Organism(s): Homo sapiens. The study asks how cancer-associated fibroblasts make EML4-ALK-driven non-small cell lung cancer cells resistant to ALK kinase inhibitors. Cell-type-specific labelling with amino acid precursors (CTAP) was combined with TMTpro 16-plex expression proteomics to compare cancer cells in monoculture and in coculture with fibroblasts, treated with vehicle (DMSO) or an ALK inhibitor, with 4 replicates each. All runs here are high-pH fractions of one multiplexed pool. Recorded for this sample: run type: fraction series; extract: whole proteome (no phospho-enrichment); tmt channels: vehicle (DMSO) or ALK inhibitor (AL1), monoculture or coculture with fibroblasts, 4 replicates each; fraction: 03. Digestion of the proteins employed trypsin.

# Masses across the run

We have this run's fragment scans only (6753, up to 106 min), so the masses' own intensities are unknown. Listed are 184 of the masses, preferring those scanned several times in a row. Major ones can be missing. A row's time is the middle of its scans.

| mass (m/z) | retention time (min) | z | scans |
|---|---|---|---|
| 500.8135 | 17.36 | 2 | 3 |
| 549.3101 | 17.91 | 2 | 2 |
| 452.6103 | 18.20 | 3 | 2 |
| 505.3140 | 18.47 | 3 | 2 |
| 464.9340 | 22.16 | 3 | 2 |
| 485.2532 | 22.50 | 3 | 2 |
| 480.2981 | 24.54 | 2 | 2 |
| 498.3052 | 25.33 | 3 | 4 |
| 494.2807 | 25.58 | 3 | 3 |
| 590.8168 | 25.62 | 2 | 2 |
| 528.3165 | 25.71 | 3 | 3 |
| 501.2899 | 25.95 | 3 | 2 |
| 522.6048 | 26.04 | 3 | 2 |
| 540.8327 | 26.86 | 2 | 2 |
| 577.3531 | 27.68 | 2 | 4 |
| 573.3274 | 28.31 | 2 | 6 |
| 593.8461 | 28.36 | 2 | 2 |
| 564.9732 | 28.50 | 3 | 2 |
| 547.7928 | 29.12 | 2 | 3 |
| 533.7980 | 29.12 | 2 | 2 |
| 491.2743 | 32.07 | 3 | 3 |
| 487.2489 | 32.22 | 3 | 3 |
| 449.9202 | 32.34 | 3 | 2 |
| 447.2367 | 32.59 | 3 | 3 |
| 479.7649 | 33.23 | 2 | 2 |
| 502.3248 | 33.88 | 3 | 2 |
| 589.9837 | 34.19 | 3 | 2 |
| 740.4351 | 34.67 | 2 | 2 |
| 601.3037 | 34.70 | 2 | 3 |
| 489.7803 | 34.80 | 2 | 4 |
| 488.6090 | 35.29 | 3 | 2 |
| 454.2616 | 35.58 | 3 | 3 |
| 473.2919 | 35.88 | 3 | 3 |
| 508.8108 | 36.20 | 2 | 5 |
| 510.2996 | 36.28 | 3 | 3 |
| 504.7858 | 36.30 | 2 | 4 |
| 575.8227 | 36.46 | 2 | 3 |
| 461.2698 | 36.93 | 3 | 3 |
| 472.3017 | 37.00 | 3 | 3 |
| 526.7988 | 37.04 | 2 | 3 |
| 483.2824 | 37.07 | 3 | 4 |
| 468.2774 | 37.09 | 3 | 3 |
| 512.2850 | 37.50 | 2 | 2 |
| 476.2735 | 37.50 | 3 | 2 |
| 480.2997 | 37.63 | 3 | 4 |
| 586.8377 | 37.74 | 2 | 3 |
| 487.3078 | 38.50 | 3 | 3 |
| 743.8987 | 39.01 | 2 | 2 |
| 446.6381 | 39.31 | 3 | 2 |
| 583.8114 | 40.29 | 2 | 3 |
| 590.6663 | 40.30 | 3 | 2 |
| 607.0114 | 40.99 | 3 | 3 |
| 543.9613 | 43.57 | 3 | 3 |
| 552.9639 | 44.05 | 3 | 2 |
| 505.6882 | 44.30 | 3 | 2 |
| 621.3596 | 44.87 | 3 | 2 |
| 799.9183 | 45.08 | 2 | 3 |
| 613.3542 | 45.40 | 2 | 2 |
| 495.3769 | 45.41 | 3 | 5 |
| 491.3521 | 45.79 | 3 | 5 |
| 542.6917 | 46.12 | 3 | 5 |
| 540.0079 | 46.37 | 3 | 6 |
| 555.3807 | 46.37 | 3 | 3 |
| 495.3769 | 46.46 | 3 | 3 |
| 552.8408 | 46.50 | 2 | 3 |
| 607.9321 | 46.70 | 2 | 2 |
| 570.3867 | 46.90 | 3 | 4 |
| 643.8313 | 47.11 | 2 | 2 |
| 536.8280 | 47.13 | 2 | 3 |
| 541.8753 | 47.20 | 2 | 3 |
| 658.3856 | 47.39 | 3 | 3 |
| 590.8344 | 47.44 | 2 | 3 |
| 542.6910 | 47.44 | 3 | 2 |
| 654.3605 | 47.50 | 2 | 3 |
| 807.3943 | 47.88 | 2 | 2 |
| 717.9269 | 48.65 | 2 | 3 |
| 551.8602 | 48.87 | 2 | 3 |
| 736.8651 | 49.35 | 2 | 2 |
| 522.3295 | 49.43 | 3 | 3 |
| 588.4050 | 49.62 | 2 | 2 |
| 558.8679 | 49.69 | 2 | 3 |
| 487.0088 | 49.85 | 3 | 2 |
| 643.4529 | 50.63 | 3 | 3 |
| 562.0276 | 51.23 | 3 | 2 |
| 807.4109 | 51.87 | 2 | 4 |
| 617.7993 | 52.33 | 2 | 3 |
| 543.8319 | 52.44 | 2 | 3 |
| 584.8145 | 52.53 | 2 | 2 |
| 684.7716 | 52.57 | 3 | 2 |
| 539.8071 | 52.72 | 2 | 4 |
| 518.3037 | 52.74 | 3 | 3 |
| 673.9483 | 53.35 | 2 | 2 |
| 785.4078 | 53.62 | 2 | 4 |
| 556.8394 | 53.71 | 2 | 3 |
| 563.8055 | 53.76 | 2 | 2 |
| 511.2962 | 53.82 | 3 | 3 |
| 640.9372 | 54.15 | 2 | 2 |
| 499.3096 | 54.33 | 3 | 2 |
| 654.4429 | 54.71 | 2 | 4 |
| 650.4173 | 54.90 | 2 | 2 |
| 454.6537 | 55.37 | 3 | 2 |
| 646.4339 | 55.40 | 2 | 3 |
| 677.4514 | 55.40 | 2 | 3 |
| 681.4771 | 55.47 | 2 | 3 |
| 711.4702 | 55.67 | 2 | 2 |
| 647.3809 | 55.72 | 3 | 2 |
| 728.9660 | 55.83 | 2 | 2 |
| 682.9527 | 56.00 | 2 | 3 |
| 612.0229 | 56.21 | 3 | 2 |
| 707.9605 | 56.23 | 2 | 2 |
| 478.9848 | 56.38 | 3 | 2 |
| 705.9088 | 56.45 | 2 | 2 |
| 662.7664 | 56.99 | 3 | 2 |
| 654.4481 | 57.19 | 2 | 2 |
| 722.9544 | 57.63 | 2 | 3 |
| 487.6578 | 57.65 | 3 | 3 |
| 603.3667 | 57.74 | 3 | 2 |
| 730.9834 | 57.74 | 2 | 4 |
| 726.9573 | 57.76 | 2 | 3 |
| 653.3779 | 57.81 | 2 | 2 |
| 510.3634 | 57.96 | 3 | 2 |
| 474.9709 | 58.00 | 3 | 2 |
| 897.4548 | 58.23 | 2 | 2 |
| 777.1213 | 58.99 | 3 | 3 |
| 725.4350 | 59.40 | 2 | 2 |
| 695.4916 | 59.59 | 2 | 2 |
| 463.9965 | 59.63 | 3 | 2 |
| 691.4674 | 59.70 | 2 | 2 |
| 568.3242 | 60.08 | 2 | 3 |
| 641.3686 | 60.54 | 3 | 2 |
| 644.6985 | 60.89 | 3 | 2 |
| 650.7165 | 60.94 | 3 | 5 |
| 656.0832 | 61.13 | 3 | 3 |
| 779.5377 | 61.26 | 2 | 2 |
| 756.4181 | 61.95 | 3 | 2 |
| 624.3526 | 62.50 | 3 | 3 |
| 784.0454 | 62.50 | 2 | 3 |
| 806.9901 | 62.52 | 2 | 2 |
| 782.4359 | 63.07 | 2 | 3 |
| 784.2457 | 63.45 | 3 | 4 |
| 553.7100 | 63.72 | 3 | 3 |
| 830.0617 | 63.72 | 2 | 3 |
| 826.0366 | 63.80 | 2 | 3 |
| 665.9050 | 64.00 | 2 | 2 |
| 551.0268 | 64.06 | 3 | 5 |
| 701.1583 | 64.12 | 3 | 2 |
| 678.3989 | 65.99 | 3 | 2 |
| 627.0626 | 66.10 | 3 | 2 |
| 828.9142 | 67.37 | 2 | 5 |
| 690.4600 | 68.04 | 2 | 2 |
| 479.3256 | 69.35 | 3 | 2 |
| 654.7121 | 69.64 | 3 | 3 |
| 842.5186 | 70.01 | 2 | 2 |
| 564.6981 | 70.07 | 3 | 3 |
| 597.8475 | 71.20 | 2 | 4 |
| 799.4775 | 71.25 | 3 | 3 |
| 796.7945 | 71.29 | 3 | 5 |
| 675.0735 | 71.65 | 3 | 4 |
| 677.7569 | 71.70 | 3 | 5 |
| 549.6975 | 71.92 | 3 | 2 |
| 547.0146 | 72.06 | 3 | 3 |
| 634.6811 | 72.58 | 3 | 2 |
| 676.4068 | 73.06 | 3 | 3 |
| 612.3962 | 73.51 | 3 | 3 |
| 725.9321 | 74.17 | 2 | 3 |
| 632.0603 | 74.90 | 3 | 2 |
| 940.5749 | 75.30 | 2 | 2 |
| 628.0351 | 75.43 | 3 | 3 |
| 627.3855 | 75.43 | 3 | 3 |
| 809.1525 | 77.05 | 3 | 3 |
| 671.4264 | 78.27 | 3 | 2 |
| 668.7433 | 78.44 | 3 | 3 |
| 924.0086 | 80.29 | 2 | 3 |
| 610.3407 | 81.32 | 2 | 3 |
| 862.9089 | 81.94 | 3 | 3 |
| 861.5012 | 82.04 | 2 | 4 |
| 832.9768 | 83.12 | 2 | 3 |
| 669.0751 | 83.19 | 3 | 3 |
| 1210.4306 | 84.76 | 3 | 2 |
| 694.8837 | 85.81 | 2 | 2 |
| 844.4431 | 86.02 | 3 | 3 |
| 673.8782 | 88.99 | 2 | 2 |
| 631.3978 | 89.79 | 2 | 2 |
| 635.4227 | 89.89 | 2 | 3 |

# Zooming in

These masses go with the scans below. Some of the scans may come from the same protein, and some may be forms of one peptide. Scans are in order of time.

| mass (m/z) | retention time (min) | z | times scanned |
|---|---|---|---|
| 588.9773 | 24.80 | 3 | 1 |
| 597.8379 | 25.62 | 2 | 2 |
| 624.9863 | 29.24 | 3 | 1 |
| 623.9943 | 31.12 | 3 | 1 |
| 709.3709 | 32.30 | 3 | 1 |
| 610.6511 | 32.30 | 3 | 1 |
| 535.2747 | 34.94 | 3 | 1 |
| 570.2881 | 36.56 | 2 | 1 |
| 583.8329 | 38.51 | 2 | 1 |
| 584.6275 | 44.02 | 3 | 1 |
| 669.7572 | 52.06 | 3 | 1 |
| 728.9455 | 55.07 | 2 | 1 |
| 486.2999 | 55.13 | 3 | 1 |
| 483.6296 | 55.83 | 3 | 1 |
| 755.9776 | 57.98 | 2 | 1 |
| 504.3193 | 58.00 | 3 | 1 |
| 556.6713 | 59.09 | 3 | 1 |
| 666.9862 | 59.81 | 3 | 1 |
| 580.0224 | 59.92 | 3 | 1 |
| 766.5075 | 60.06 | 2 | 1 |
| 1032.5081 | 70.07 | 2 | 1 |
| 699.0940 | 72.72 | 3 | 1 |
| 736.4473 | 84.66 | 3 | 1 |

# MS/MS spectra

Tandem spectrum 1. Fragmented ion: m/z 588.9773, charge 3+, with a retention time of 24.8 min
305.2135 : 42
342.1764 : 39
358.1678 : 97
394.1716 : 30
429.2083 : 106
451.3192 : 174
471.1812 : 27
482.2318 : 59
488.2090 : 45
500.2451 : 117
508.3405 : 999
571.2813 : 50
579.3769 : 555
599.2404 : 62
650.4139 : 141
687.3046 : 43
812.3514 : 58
Rank 1: SAAQAAAQTNSNAAGK(tmtpro)
Est. probability: 0.99
Lower-ranked matches: none found
Fragment assignments: 305.2135 = cleaved tag, 342.1764 = internal AAQA, 358.1678 = b4, 429.2083 = b5, 451.3192 = y1, 482.2318 = b6-H2O, 500.2451 = b6, 508.3405 = y2, 571.2813 = b7, 579.3769 = y3, 650.4139 = y4

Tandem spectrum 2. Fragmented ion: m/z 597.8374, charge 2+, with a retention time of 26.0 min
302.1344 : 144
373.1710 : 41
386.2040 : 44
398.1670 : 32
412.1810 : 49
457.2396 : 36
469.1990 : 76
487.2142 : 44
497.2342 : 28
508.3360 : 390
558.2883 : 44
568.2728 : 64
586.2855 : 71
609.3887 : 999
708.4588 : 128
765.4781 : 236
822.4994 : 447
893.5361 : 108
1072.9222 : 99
Rank 1: TAEAGGVTGK(tmtpro)
Est. probability: 0.99
Lower-ranked matches: none found
Fragment assignments: 302.1344 = b3, 373.1710 = b4, 412.1810 = b5-H2O, 469.1990 = b6-H2O, 487.2142 = b6, 508.3360 = y2, 558.2883 = a7, 568.2728 = b7-H2O, 586.2855 = b7, 609.3887 = y3, 708.4588 = y4, 765.4781 = y5, 822.4994 = y6, 893.5361 = y7

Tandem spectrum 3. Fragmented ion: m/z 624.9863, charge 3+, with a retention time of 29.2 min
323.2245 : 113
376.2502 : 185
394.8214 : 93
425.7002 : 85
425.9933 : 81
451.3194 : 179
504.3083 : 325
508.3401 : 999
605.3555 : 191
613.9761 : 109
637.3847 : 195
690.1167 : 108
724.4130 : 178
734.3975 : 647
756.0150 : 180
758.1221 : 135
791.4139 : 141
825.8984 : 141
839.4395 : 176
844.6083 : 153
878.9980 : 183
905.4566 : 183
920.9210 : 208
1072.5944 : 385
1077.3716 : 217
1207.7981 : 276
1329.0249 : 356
Rank 1: (tmtpro)-AQTEGNEDSEGK(tmtpro)
Est. probability: 0.99
Lower-ranked matches: none found
Fragment assignments: 376.2502 = b1, 451.3194 = y1, 504.3083 = b2, 508.3401 = y2, 605.3555 = b3, 637.3847 = y3, 724.4130 = y4, 734.3975 = b4, 791.4139 = b5, 839.4395 = y5, 905.4566 = b6

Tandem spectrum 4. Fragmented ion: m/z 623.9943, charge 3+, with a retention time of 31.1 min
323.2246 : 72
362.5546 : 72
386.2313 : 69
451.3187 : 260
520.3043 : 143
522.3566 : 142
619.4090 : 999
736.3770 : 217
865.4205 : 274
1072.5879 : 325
Rank 1: (tmtpro)-SQSEEQEEPAK(tmtpro)
Est. probability: 0.99
Lower-ranked matches: none found
Fragment assignments: 451.3187 = y1, 520.3043 = b2, 522.3566 = y2, 619.4090 = y3, 736.3770 = b4, 865.4205 = b5

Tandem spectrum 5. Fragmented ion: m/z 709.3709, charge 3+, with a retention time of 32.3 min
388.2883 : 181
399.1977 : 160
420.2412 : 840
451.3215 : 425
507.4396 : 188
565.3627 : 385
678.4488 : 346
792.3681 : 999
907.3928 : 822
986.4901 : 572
Rank 1: (tmtpro)-DQEDDEQQRLNK(tmtpro)
Est. probability: 0.99
Lower-ranked matches: none found
Fragment assignments: 420.2412 = b1, 451.3215 = y1, 565.3627 = y2, 678.4488 = y3, 792.3681 = b4, 907.3928 = b5

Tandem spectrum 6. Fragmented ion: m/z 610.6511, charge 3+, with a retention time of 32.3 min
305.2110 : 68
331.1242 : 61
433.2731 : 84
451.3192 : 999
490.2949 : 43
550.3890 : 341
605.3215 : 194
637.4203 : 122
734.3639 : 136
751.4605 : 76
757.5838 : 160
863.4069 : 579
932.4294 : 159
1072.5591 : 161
Rank 1: (tmtpro)-QGDEESENSVK(tmtpro)
Est. probability: 0.99
Lower-ranked matches: none found
Fragment assignments: 331.1242 = internal SEN, 433.2731 = b1, 451.3192 = y1, 490.2949 = b2, 550.3890 = y2, 605.3215 = b3, 637.4203 = y3, 734.3639 = b4, 751.4605 = y4, 863.4069 = b5, 932.4294 = b6-H2O

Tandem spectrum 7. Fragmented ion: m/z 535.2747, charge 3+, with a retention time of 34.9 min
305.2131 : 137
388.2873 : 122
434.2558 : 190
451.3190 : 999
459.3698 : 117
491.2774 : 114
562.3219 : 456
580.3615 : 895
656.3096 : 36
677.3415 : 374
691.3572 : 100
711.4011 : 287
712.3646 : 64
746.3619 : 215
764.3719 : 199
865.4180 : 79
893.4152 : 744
Rank 1: (tmtpro)-EQDSEMEK(tmtpro)
Est. probability: 0.99
Lower-ranked matches: none found
Fragment assignments: 305.2131 = cleaved tag, 434.2558 = b1, 451.3190 = y1, 580.3615 = y2, 677.3415 = b3, 711.4011 = y3, 746.3619 = b4-H2O, 764.3719 = b4, 865.4180 = a5, 893.4152 = b5

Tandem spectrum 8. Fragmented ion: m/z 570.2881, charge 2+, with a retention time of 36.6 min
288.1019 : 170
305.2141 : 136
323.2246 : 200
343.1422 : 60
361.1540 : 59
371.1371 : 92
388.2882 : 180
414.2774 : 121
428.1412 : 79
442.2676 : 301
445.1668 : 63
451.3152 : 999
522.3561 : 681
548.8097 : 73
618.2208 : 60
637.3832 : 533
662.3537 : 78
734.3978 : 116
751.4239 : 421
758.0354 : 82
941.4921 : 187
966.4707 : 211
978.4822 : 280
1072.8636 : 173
Rank 1: (ac)-MNTNDAK(tmtpro)
Est. probability: 0.99
Lower-ranked matches: none found
Fragment assignments: 288.1019 = b2, 305.2141 = cleaved tag, 361.1540 = a3, 371.1371 = b3-H2O, 445.1668 = internal NTND, 451.3152 = y1, 522.3561 = y2, 618.2208 = b5, 637.3832 = y3, 734.3978 = y4-NH3, 751.4239 = y4

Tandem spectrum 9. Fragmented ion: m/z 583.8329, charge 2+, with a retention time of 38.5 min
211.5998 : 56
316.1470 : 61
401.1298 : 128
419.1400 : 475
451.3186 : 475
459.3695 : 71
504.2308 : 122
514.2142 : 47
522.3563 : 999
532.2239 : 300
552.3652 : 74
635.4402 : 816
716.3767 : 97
Rank 1: no peptide assigned

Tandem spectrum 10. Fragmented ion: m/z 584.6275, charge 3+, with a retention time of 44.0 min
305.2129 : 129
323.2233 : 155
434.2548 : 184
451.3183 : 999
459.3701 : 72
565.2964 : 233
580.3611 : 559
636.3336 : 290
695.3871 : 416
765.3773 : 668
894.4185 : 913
Rank 1: (tmtpro)-EMAEEYDEK(tmtpro)
Est. probability: 0.99
Lower-ranked matches: none found
Fragment assignments: 305.2129 = cleaved tag, 434.2548 = b1, 451.3183 = y1, 565.2964 = b2, 580.3611 = y2, 636.3336 = b3, 695.3871 = y3, 765.3773 = b4, 894.4185 = b5

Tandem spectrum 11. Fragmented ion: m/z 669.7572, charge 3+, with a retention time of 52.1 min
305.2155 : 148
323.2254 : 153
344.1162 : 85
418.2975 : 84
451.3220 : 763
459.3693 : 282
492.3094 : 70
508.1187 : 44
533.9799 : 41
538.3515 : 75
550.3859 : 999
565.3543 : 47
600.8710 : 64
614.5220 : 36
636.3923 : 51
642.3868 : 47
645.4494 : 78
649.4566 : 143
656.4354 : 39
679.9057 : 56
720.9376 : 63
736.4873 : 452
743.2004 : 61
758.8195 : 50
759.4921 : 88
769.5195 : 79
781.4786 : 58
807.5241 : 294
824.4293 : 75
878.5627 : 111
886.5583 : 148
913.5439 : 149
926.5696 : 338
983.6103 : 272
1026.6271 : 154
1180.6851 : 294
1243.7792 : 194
Rank 1: (tmtpro)-IRVLSQQAASVVK(tmtpro)
Est. probability: 0.99
Lower-ranked matches: none found
Fragment assignments: 305.2155 = cleaved tag, 418.2975 = b1, 451.3220 = y1, 550.3859 = y2, 565.3543 = b7^2+, 600.8710 = b8^2+, 636.3923 = b9^2+, 649.4566 = y3, 656.4354 = b3-NH3, 679.9057 = b10^2+, 736.4873 = y4, 769.5195 = b4-NH3, 807.5241 = y5, 878.5627 = y6

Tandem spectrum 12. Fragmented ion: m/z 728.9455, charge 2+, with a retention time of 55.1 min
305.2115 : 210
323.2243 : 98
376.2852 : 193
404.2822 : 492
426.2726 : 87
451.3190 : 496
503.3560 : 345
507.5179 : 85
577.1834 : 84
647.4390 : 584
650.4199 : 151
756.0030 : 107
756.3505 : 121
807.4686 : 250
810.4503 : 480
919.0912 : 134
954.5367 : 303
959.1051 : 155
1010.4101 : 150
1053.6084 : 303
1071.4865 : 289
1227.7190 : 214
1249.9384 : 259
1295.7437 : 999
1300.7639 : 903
Rank 1: (tmtpro)-VVFC(cam)PVK(tmtpro)
Est. probability: 0.98
Lower-ranked matches: none found
Fragment assignments: 305.2115 = cleaved tag, 376.2852 = a1, 404.2822 = b1, 451.3190 = y1, 503.3560 = b2, 647.4390 = y3, 650.4199 = b3, 807.4686 = y4, 810.4503 = b4, 954.5367 = y5, 1053.6084 = y6

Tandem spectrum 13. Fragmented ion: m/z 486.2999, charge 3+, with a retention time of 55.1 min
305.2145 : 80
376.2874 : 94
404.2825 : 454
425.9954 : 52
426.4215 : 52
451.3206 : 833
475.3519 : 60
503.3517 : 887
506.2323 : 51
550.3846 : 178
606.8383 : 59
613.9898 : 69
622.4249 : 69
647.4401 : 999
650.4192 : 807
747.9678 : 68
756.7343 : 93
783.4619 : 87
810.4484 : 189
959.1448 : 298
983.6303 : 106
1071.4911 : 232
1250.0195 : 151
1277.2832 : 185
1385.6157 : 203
The same neutral mass as scan 12, in a different charge state and at about the same time. The peaks in common include scan 12's b1, b2, b3, b4, y1 and y3.
Rank 1: (tmtpro)-VVFC(cam)PVK(tmtpro)
Est. probability: 0.99
Lower-ranked matches: none found
Fragment assignments: 305.2145 = cleaved tag, 376.2874 = a1, 404.2825 = b1, 451.3206 = y1, 475.3519 = a2, 503.3517 = b2, 550.3846 = y2, 622.4249 = a3, 647.4401 = y3, 650.4192 = b3, 810.4484 = b4

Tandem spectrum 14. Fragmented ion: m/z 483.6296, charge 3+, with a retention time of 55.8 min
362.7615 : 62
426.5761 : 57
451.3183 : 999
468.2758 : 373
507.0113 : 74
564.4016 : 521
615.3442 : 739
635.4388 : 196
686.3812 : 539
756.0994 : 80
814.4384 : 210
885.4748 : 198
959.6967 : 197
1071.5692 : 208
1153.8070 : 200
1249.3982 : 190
Rank 1: (tmtpro)-YFAQALK(tmtpro)
Est. probability: 0.99
Lower-ranked matches: none found
Fragment assignments: 451.3183 = y1, 468.2758 = b1, 564.4016 = y2, 615.3442 = b2, 635.4388 = y3, 686.3812 = b3, 814.4384 = b4, 885.4748 = b5

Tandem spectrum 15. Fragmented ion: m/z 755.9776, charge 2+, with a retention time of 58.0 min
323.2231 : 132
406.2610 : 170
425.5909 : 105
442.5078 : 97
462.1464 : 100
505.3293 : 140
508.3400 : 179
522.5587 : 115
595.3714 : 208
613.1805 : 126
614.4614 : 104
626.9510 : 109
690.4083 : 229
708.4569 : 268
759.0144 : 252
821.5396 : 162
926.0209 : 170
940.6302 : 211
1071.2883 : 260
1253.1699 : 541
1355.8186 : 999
Rank 1: (tmtpro)-TVANLLSGK(tmtpro)
Est. probability: 0.99
Lower-ranked matches: none found
Fragment assignments: 406.2610 = b1, 505.3293 = b2, 508.3400 = y2, 595.3714 = y3, 690.4083 = b4, 708.4569 = y4, 821.5396 = y5

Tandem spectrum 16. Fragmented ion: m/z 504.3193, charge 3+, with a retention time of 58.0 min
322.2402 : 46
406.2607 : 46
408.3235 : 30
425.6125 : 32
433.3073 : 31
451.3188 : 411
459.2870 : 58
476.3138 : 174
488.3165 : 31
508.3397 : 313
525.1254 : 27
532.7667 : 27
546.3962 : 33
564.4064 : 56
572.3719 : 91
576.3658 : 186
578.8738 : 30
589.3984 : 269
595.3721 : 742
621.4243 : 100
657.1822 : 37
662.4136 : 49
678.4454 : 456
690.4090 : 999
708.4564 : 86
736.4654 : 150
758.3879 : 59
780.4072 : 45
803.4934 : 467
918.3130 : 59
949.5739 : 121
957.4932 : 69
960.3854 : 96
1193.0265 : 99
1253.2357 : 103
Same neutral mass as scan 15, at another charge and at about the same time. Recurring here: that scan's b1, b4, y2, y3 and y4.
Rank 1: (tmtpro)-TVANLLSGK(tmtpro)
Est. probability: 0.99
Lower-ranked matches: none found
Fragment assignments: 406.2607 = b1, 433.3073 = y1-H2O, 451.3188 = y1, 459.2870 = y6-H2O^2+, 508.3397 = y2, 576.3658 = b3, 595.3721 = y3, 662.4136 = a4, 690.4090 = b4, 708.4564 = y4, 803.4934 = b5

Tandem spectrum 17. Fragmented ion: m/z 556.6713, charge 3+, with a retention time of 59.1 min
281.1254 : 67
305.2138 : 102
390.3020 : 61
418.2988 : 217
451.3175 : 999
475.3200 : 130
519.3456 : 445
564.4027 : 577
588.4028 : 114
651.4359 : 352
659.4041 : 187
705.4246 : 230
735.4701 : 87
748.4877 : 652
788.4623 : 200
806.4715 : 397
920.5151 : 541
Rank 1: (tmtpro)-LTWTNPSIK(tmtpro)
Est. probability: 0.99
Lower-ranked matches: none found
Fragment assignments: 305.2138 = cleaved tag, 390.3020 = a1, 418.2988 = b1, 451.3175 = y1, 519.3456 = b2, 564.4027 = y2, 651.4359 = y3, 705.4246 = b3, 748.4877 = y4, 788.4623 = b4-H2O, 806.4715 = b4, 920.5151 = b5

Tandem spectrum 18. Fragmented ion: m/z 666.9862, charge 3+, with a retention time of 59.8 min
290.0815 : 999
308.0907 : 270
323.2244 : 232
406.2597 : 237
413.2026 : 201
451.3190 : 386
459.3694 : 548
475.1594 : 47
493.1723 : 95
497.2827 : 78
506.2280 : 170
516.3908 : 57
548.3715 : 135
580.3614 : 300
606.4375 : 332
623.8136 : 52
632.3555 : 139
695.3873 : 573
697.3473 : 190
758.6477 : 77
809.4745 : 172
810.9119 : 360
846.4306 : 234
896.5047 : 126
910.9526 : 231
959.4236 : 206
Rank 1: (tmtpro)-TPELRDDDFLGGAEC(cam)
Est. probability: 0.99
Lower-ranked matches: none found
Fragment assignments: 290.0815 = y2-H2O, 308.0907 = y2, 406.2597 = b1, 475.1594 = y5-H2O, 493.1723 = y5, 623.8136 = b8^2+, 632.3555 = b3, 697.3473 = b9^2+, 810.9119 = b12^2+, 846.4306 = b13^2+, 910.9526 = b14^2+

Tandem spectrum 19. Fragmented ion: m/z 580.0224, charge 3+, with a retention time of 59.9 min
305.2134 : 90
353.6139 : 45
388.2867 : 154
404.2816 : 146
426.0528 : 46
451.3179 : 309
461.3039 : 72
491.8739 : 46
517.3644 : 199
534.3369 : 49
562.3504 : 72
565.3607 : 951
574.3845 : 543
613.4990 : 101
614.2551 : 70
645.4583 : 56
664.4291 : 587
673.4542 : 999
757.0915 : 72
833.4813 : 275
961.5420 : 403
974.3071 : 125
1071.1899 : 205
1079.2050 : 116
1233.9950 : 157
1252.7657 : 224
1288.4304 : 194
Rank 1: (tmtpro)-VIGVC(cam)QLVNK(tmtpro)
Est. probability: 0.99
Lower-ranked matches: none found
Fragment assignments: 305.2134 = cleaved tag, 404.2816 = b1, 451.3179 = y1, 517.3644 = b2, 565.3607 = y2, 574.3845 = b3, 645.4583 = a4, 664.4291 = y3, 673.4542 = b4, 833.4813 = b5, 961.5420 = b6

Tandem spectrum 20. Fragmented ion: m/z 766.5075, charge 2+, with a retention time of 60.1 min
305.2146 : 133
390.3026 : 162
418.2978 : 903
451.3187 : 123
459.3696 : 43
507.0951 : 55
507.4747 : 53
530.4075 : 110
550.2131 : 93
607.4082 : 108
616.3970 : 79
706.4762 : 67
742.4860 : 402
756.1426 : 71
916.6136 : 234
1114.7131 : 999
Rank 1: (tmtpro)-IPTPIVGVK(tmtpro)
Est. probability: 0.99
Lower-ranked matches: none found
Fragment assignments: 305.2146 = cleaved tag, 390.3026 = a1, 418.2978 = b1, 451.3187 = y1, 607.4082 = y3, 616.3970 = b3, 706.4762 = y4, 916.6136 = y6, 1114.7131 = y8

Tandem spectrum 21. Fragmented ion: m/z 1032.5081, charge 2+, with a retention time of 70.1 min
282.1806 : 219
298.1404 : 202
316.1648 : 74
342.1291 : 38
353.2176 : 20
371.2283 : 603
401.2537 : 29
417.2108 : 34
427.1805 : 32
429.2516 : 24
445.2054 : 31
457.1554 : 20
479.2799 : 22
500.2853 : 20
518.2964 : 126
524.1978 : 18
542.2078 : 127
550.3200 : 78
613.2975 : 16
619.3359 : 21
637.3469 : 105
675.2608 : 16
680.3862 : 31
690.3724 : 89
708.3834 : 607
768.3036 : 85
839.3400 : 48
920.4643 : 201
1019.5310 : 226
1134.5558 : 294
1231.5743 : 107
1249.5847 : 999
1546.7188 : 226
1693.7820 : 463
Rank 1: (tmtpro)-SSASAPDVDDPEAFPALA
Est. probability: 0.99
Lower-ranked matches: none found
Fragment assignments: 282.1806 = internal PAL, 298.1404 = internal PEA, 316.1648 = internal AFP, 342.1291 = internal DPE, 353.2176 = y4-H2O, 371.2283 = y4, 427.1805 = internal PDVD, 429.2516 = internal FPAL, 445.2054 = internal PEAF, 457.1554 = internal DDPE, 479.2799 = b2, 518.2964 = y5, 542.2078 = internal PDVDD, 550.3200 = b3, 613.2975 = internal PEAFPA, 619.3359 = b4-H2O, 637.3469 = b4, 680.3862 = a5, 690.3724 = b5-H2O, 708.3834 = b5, 920.4643 = b7, 1019.5310 = b8, 1134.5558 = b9, 1231.5743 = b10-H2O, 1249.5847 = b10, 1546.7188 = b13, 1693.7820 = b14

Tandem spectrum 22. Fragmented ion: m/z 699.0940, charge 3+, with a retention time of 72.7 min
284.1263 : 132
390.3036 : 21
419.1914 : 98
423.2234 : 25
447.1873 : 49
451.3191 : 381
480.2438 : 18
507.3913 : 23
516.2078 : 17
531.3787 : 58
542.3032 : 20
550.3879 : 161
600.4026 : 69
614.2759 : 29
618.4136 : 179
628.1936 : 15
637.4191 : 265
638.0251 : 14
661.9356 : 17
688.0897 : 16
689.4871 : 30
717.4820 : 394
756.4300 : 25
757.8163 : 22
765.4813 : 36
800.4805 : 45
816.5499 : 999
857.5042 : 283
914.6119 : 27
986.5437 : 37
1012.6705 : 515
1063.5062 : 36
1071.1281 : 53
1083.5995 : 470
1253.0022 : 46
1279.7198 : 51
Rank 1: (tmtpro)-LLSVVPVPEGYSVK(tmtpro)
Est. probability: 0.99
Lower-ranked matches: none found
Fragment assignments: 284.1263 = internal PEG, 390.3036 = a1, 423.2234 = internal PVPE, 447.1873 = internal PEGY, 451.3191 = y1, 480.2438 = internal PVPEG, 531.3787 = b2, 542.3032 = y7^2+, 550.3879 = y2, 600.4026 = b3-H2O, 618.4136 = b3, 637.4191 = y3, 689.4871 = a4, 717.4820 = b4, 800.4805 = y4, 816.5499 = b5, 857.5042 = y5, 986.5437 = y6, 1012.6705 = b7, 1083.5995 = y7, 1279.7198 = y9

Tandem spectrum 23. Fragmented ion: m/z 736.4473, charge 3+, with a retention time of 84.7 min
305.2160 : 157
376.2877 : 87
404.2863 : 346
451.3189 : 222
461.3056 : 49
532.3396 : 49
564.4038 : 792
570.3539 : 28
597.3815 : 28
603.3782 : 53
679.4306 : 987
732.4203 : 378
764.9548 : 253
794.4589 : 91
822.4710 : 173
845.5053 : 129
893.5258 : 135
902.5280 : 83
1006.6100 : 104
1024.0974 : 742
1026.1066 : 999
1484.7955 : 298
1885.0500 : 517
Rank 1: (tmtpro)-VGAAEIISRIVDDLK(tmtpro)
Est. probability: 0.99
Lower-ranked matches: none found
Fragment assignments: 305.2160 = cleaved tag, 376.2877 = a1, 404.2863 = b1, 451.3189 = y1, 461.3056 = b2, 532.3396 = b3, 564.4038 = y2, 603.3782 = b4, 679.4306 = y3, 732.4203 = b5, 764.9548 = b12^2+, 794.4589 = y4, 822.4710 = b13^2+, 845.5053 = b6, 893.5258 = y5, 902.5280 = y14^2+, 1006.6100 = y6

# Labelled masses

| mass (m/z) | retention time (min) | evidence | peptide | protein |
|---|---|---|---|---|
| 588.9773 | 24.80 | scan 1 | SAAQAAAQTNSNAAGK(tmtpro) | SERBP1 |
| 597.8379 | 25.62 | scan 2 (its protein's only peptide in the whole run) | TAEAGGVTGK(tmtpro) | PARP1 (rests on one peptide) |
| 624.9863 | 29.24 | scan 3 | (tmtpro)-AQTEGNEDSEGK(tmtpro) | STARD7 |
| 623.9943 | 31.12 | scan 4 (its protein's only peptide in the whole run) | (tmtpro)-SQSEEQEEPAK(tmtpro) | PNPLA8 (rests on one peptide) |
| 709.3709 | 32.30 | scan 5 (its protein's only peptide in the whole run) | (tmtpro)-DQEDDEQQRLNK(tmtpro) | RABEP1 (rests on one peptide) |
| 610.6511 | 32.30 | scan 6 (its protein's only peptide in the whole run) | (tmtpro)-QGDEESENSVK(tmtpro) | ADCY9 (rests on one peptide) |
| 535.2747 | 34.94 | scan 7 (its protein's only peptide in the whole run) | (tmtpro)-EQDSEMEK(tmtpro) | NASP (rests on one peptide) |
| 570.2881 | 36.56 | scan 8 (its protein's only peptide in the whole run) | (ac)-MNTNDAK(tmtpro) | AK5 (rests on one peptide) |
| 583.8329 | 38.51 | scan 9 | unknown | - |
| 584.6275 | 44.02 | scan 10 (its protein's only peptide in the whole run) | (tmtpro)-EMAEEYDEK(tmtpro) | DPCD (rests on one peptide) |
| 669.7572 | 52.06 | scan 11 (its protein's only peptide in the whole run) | (tmtpro)-IRVLSQQAASVVK(tmtpro) | ADSL (rests on one peptide) |
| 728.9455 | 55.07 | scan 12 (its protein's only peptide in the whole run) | (tmtpro)-VVFC(cam)PVK(tmtpro) | SAE1 (rests on one peptide) |
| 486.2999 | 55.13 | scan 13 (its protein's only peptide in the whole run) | (tmtpro)-VVFC(cam)PVK(tmtpro) | SAE1 (rests on one peptide) |
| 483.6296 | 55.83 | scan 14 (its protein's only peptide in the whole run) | (tmtpro)-YFAQALK(tmtpro) | EMC2 (rests on one peptide) |
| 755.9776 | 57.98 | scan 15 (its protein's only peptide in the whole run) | (tmtpro)-TVANLLSGK(tmtpro) | TCOF1 (rests on one peptide) |
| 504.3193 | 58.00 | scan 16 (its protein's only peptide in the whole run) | (tmtpro)-TVANLLSGK(tmtpro) | TCOF1 (rests on one peptide) |
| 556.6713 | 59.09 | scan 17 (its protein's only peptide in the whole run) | (tmtpro)-LTWTNPSIK(tmtpro) | IL6ST (rests on one peptide) |
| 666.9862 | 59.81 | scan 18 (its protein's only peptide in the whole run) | (tmtpro)-TPELRDDDFLGGAEC(cam) | CPNE1 (rests on one peptide) |
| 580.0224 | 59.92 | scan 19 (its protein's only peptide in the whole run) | (tmtpro)-VIGVC(cam)QLVNK(tmtpro) | PDE5A (rests on one peptide) |
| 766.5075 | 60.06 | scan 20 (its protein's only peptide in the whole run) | (tmtpro)-IPTPIVGVK(tmtpro) | PAPOLA (rests on one peptide) |
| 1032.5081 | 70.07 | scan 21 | (tmtpro)-SSASAPDVDDPEAFPALA | SERBP1 |
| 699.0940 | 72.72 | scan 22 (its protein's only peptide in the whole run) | (tmtpro)-LLSVVPVPEGYSVK(tmtpro) | ADISSP (rests on one peptide) |
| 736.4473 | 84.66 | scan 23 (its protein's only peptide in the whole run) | (tmtpro)-VGAAEIISRIVDDLK(tmtpro) | SF3B1 (rests on one peptide) |

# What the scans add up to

- Scans 1 and 21: 2 peptides of SERPINE1 mRNA-binding protein 1 (SERBP1, Q8NC51). These scans cover residues 53-68 and 391-408 of its 408 residues.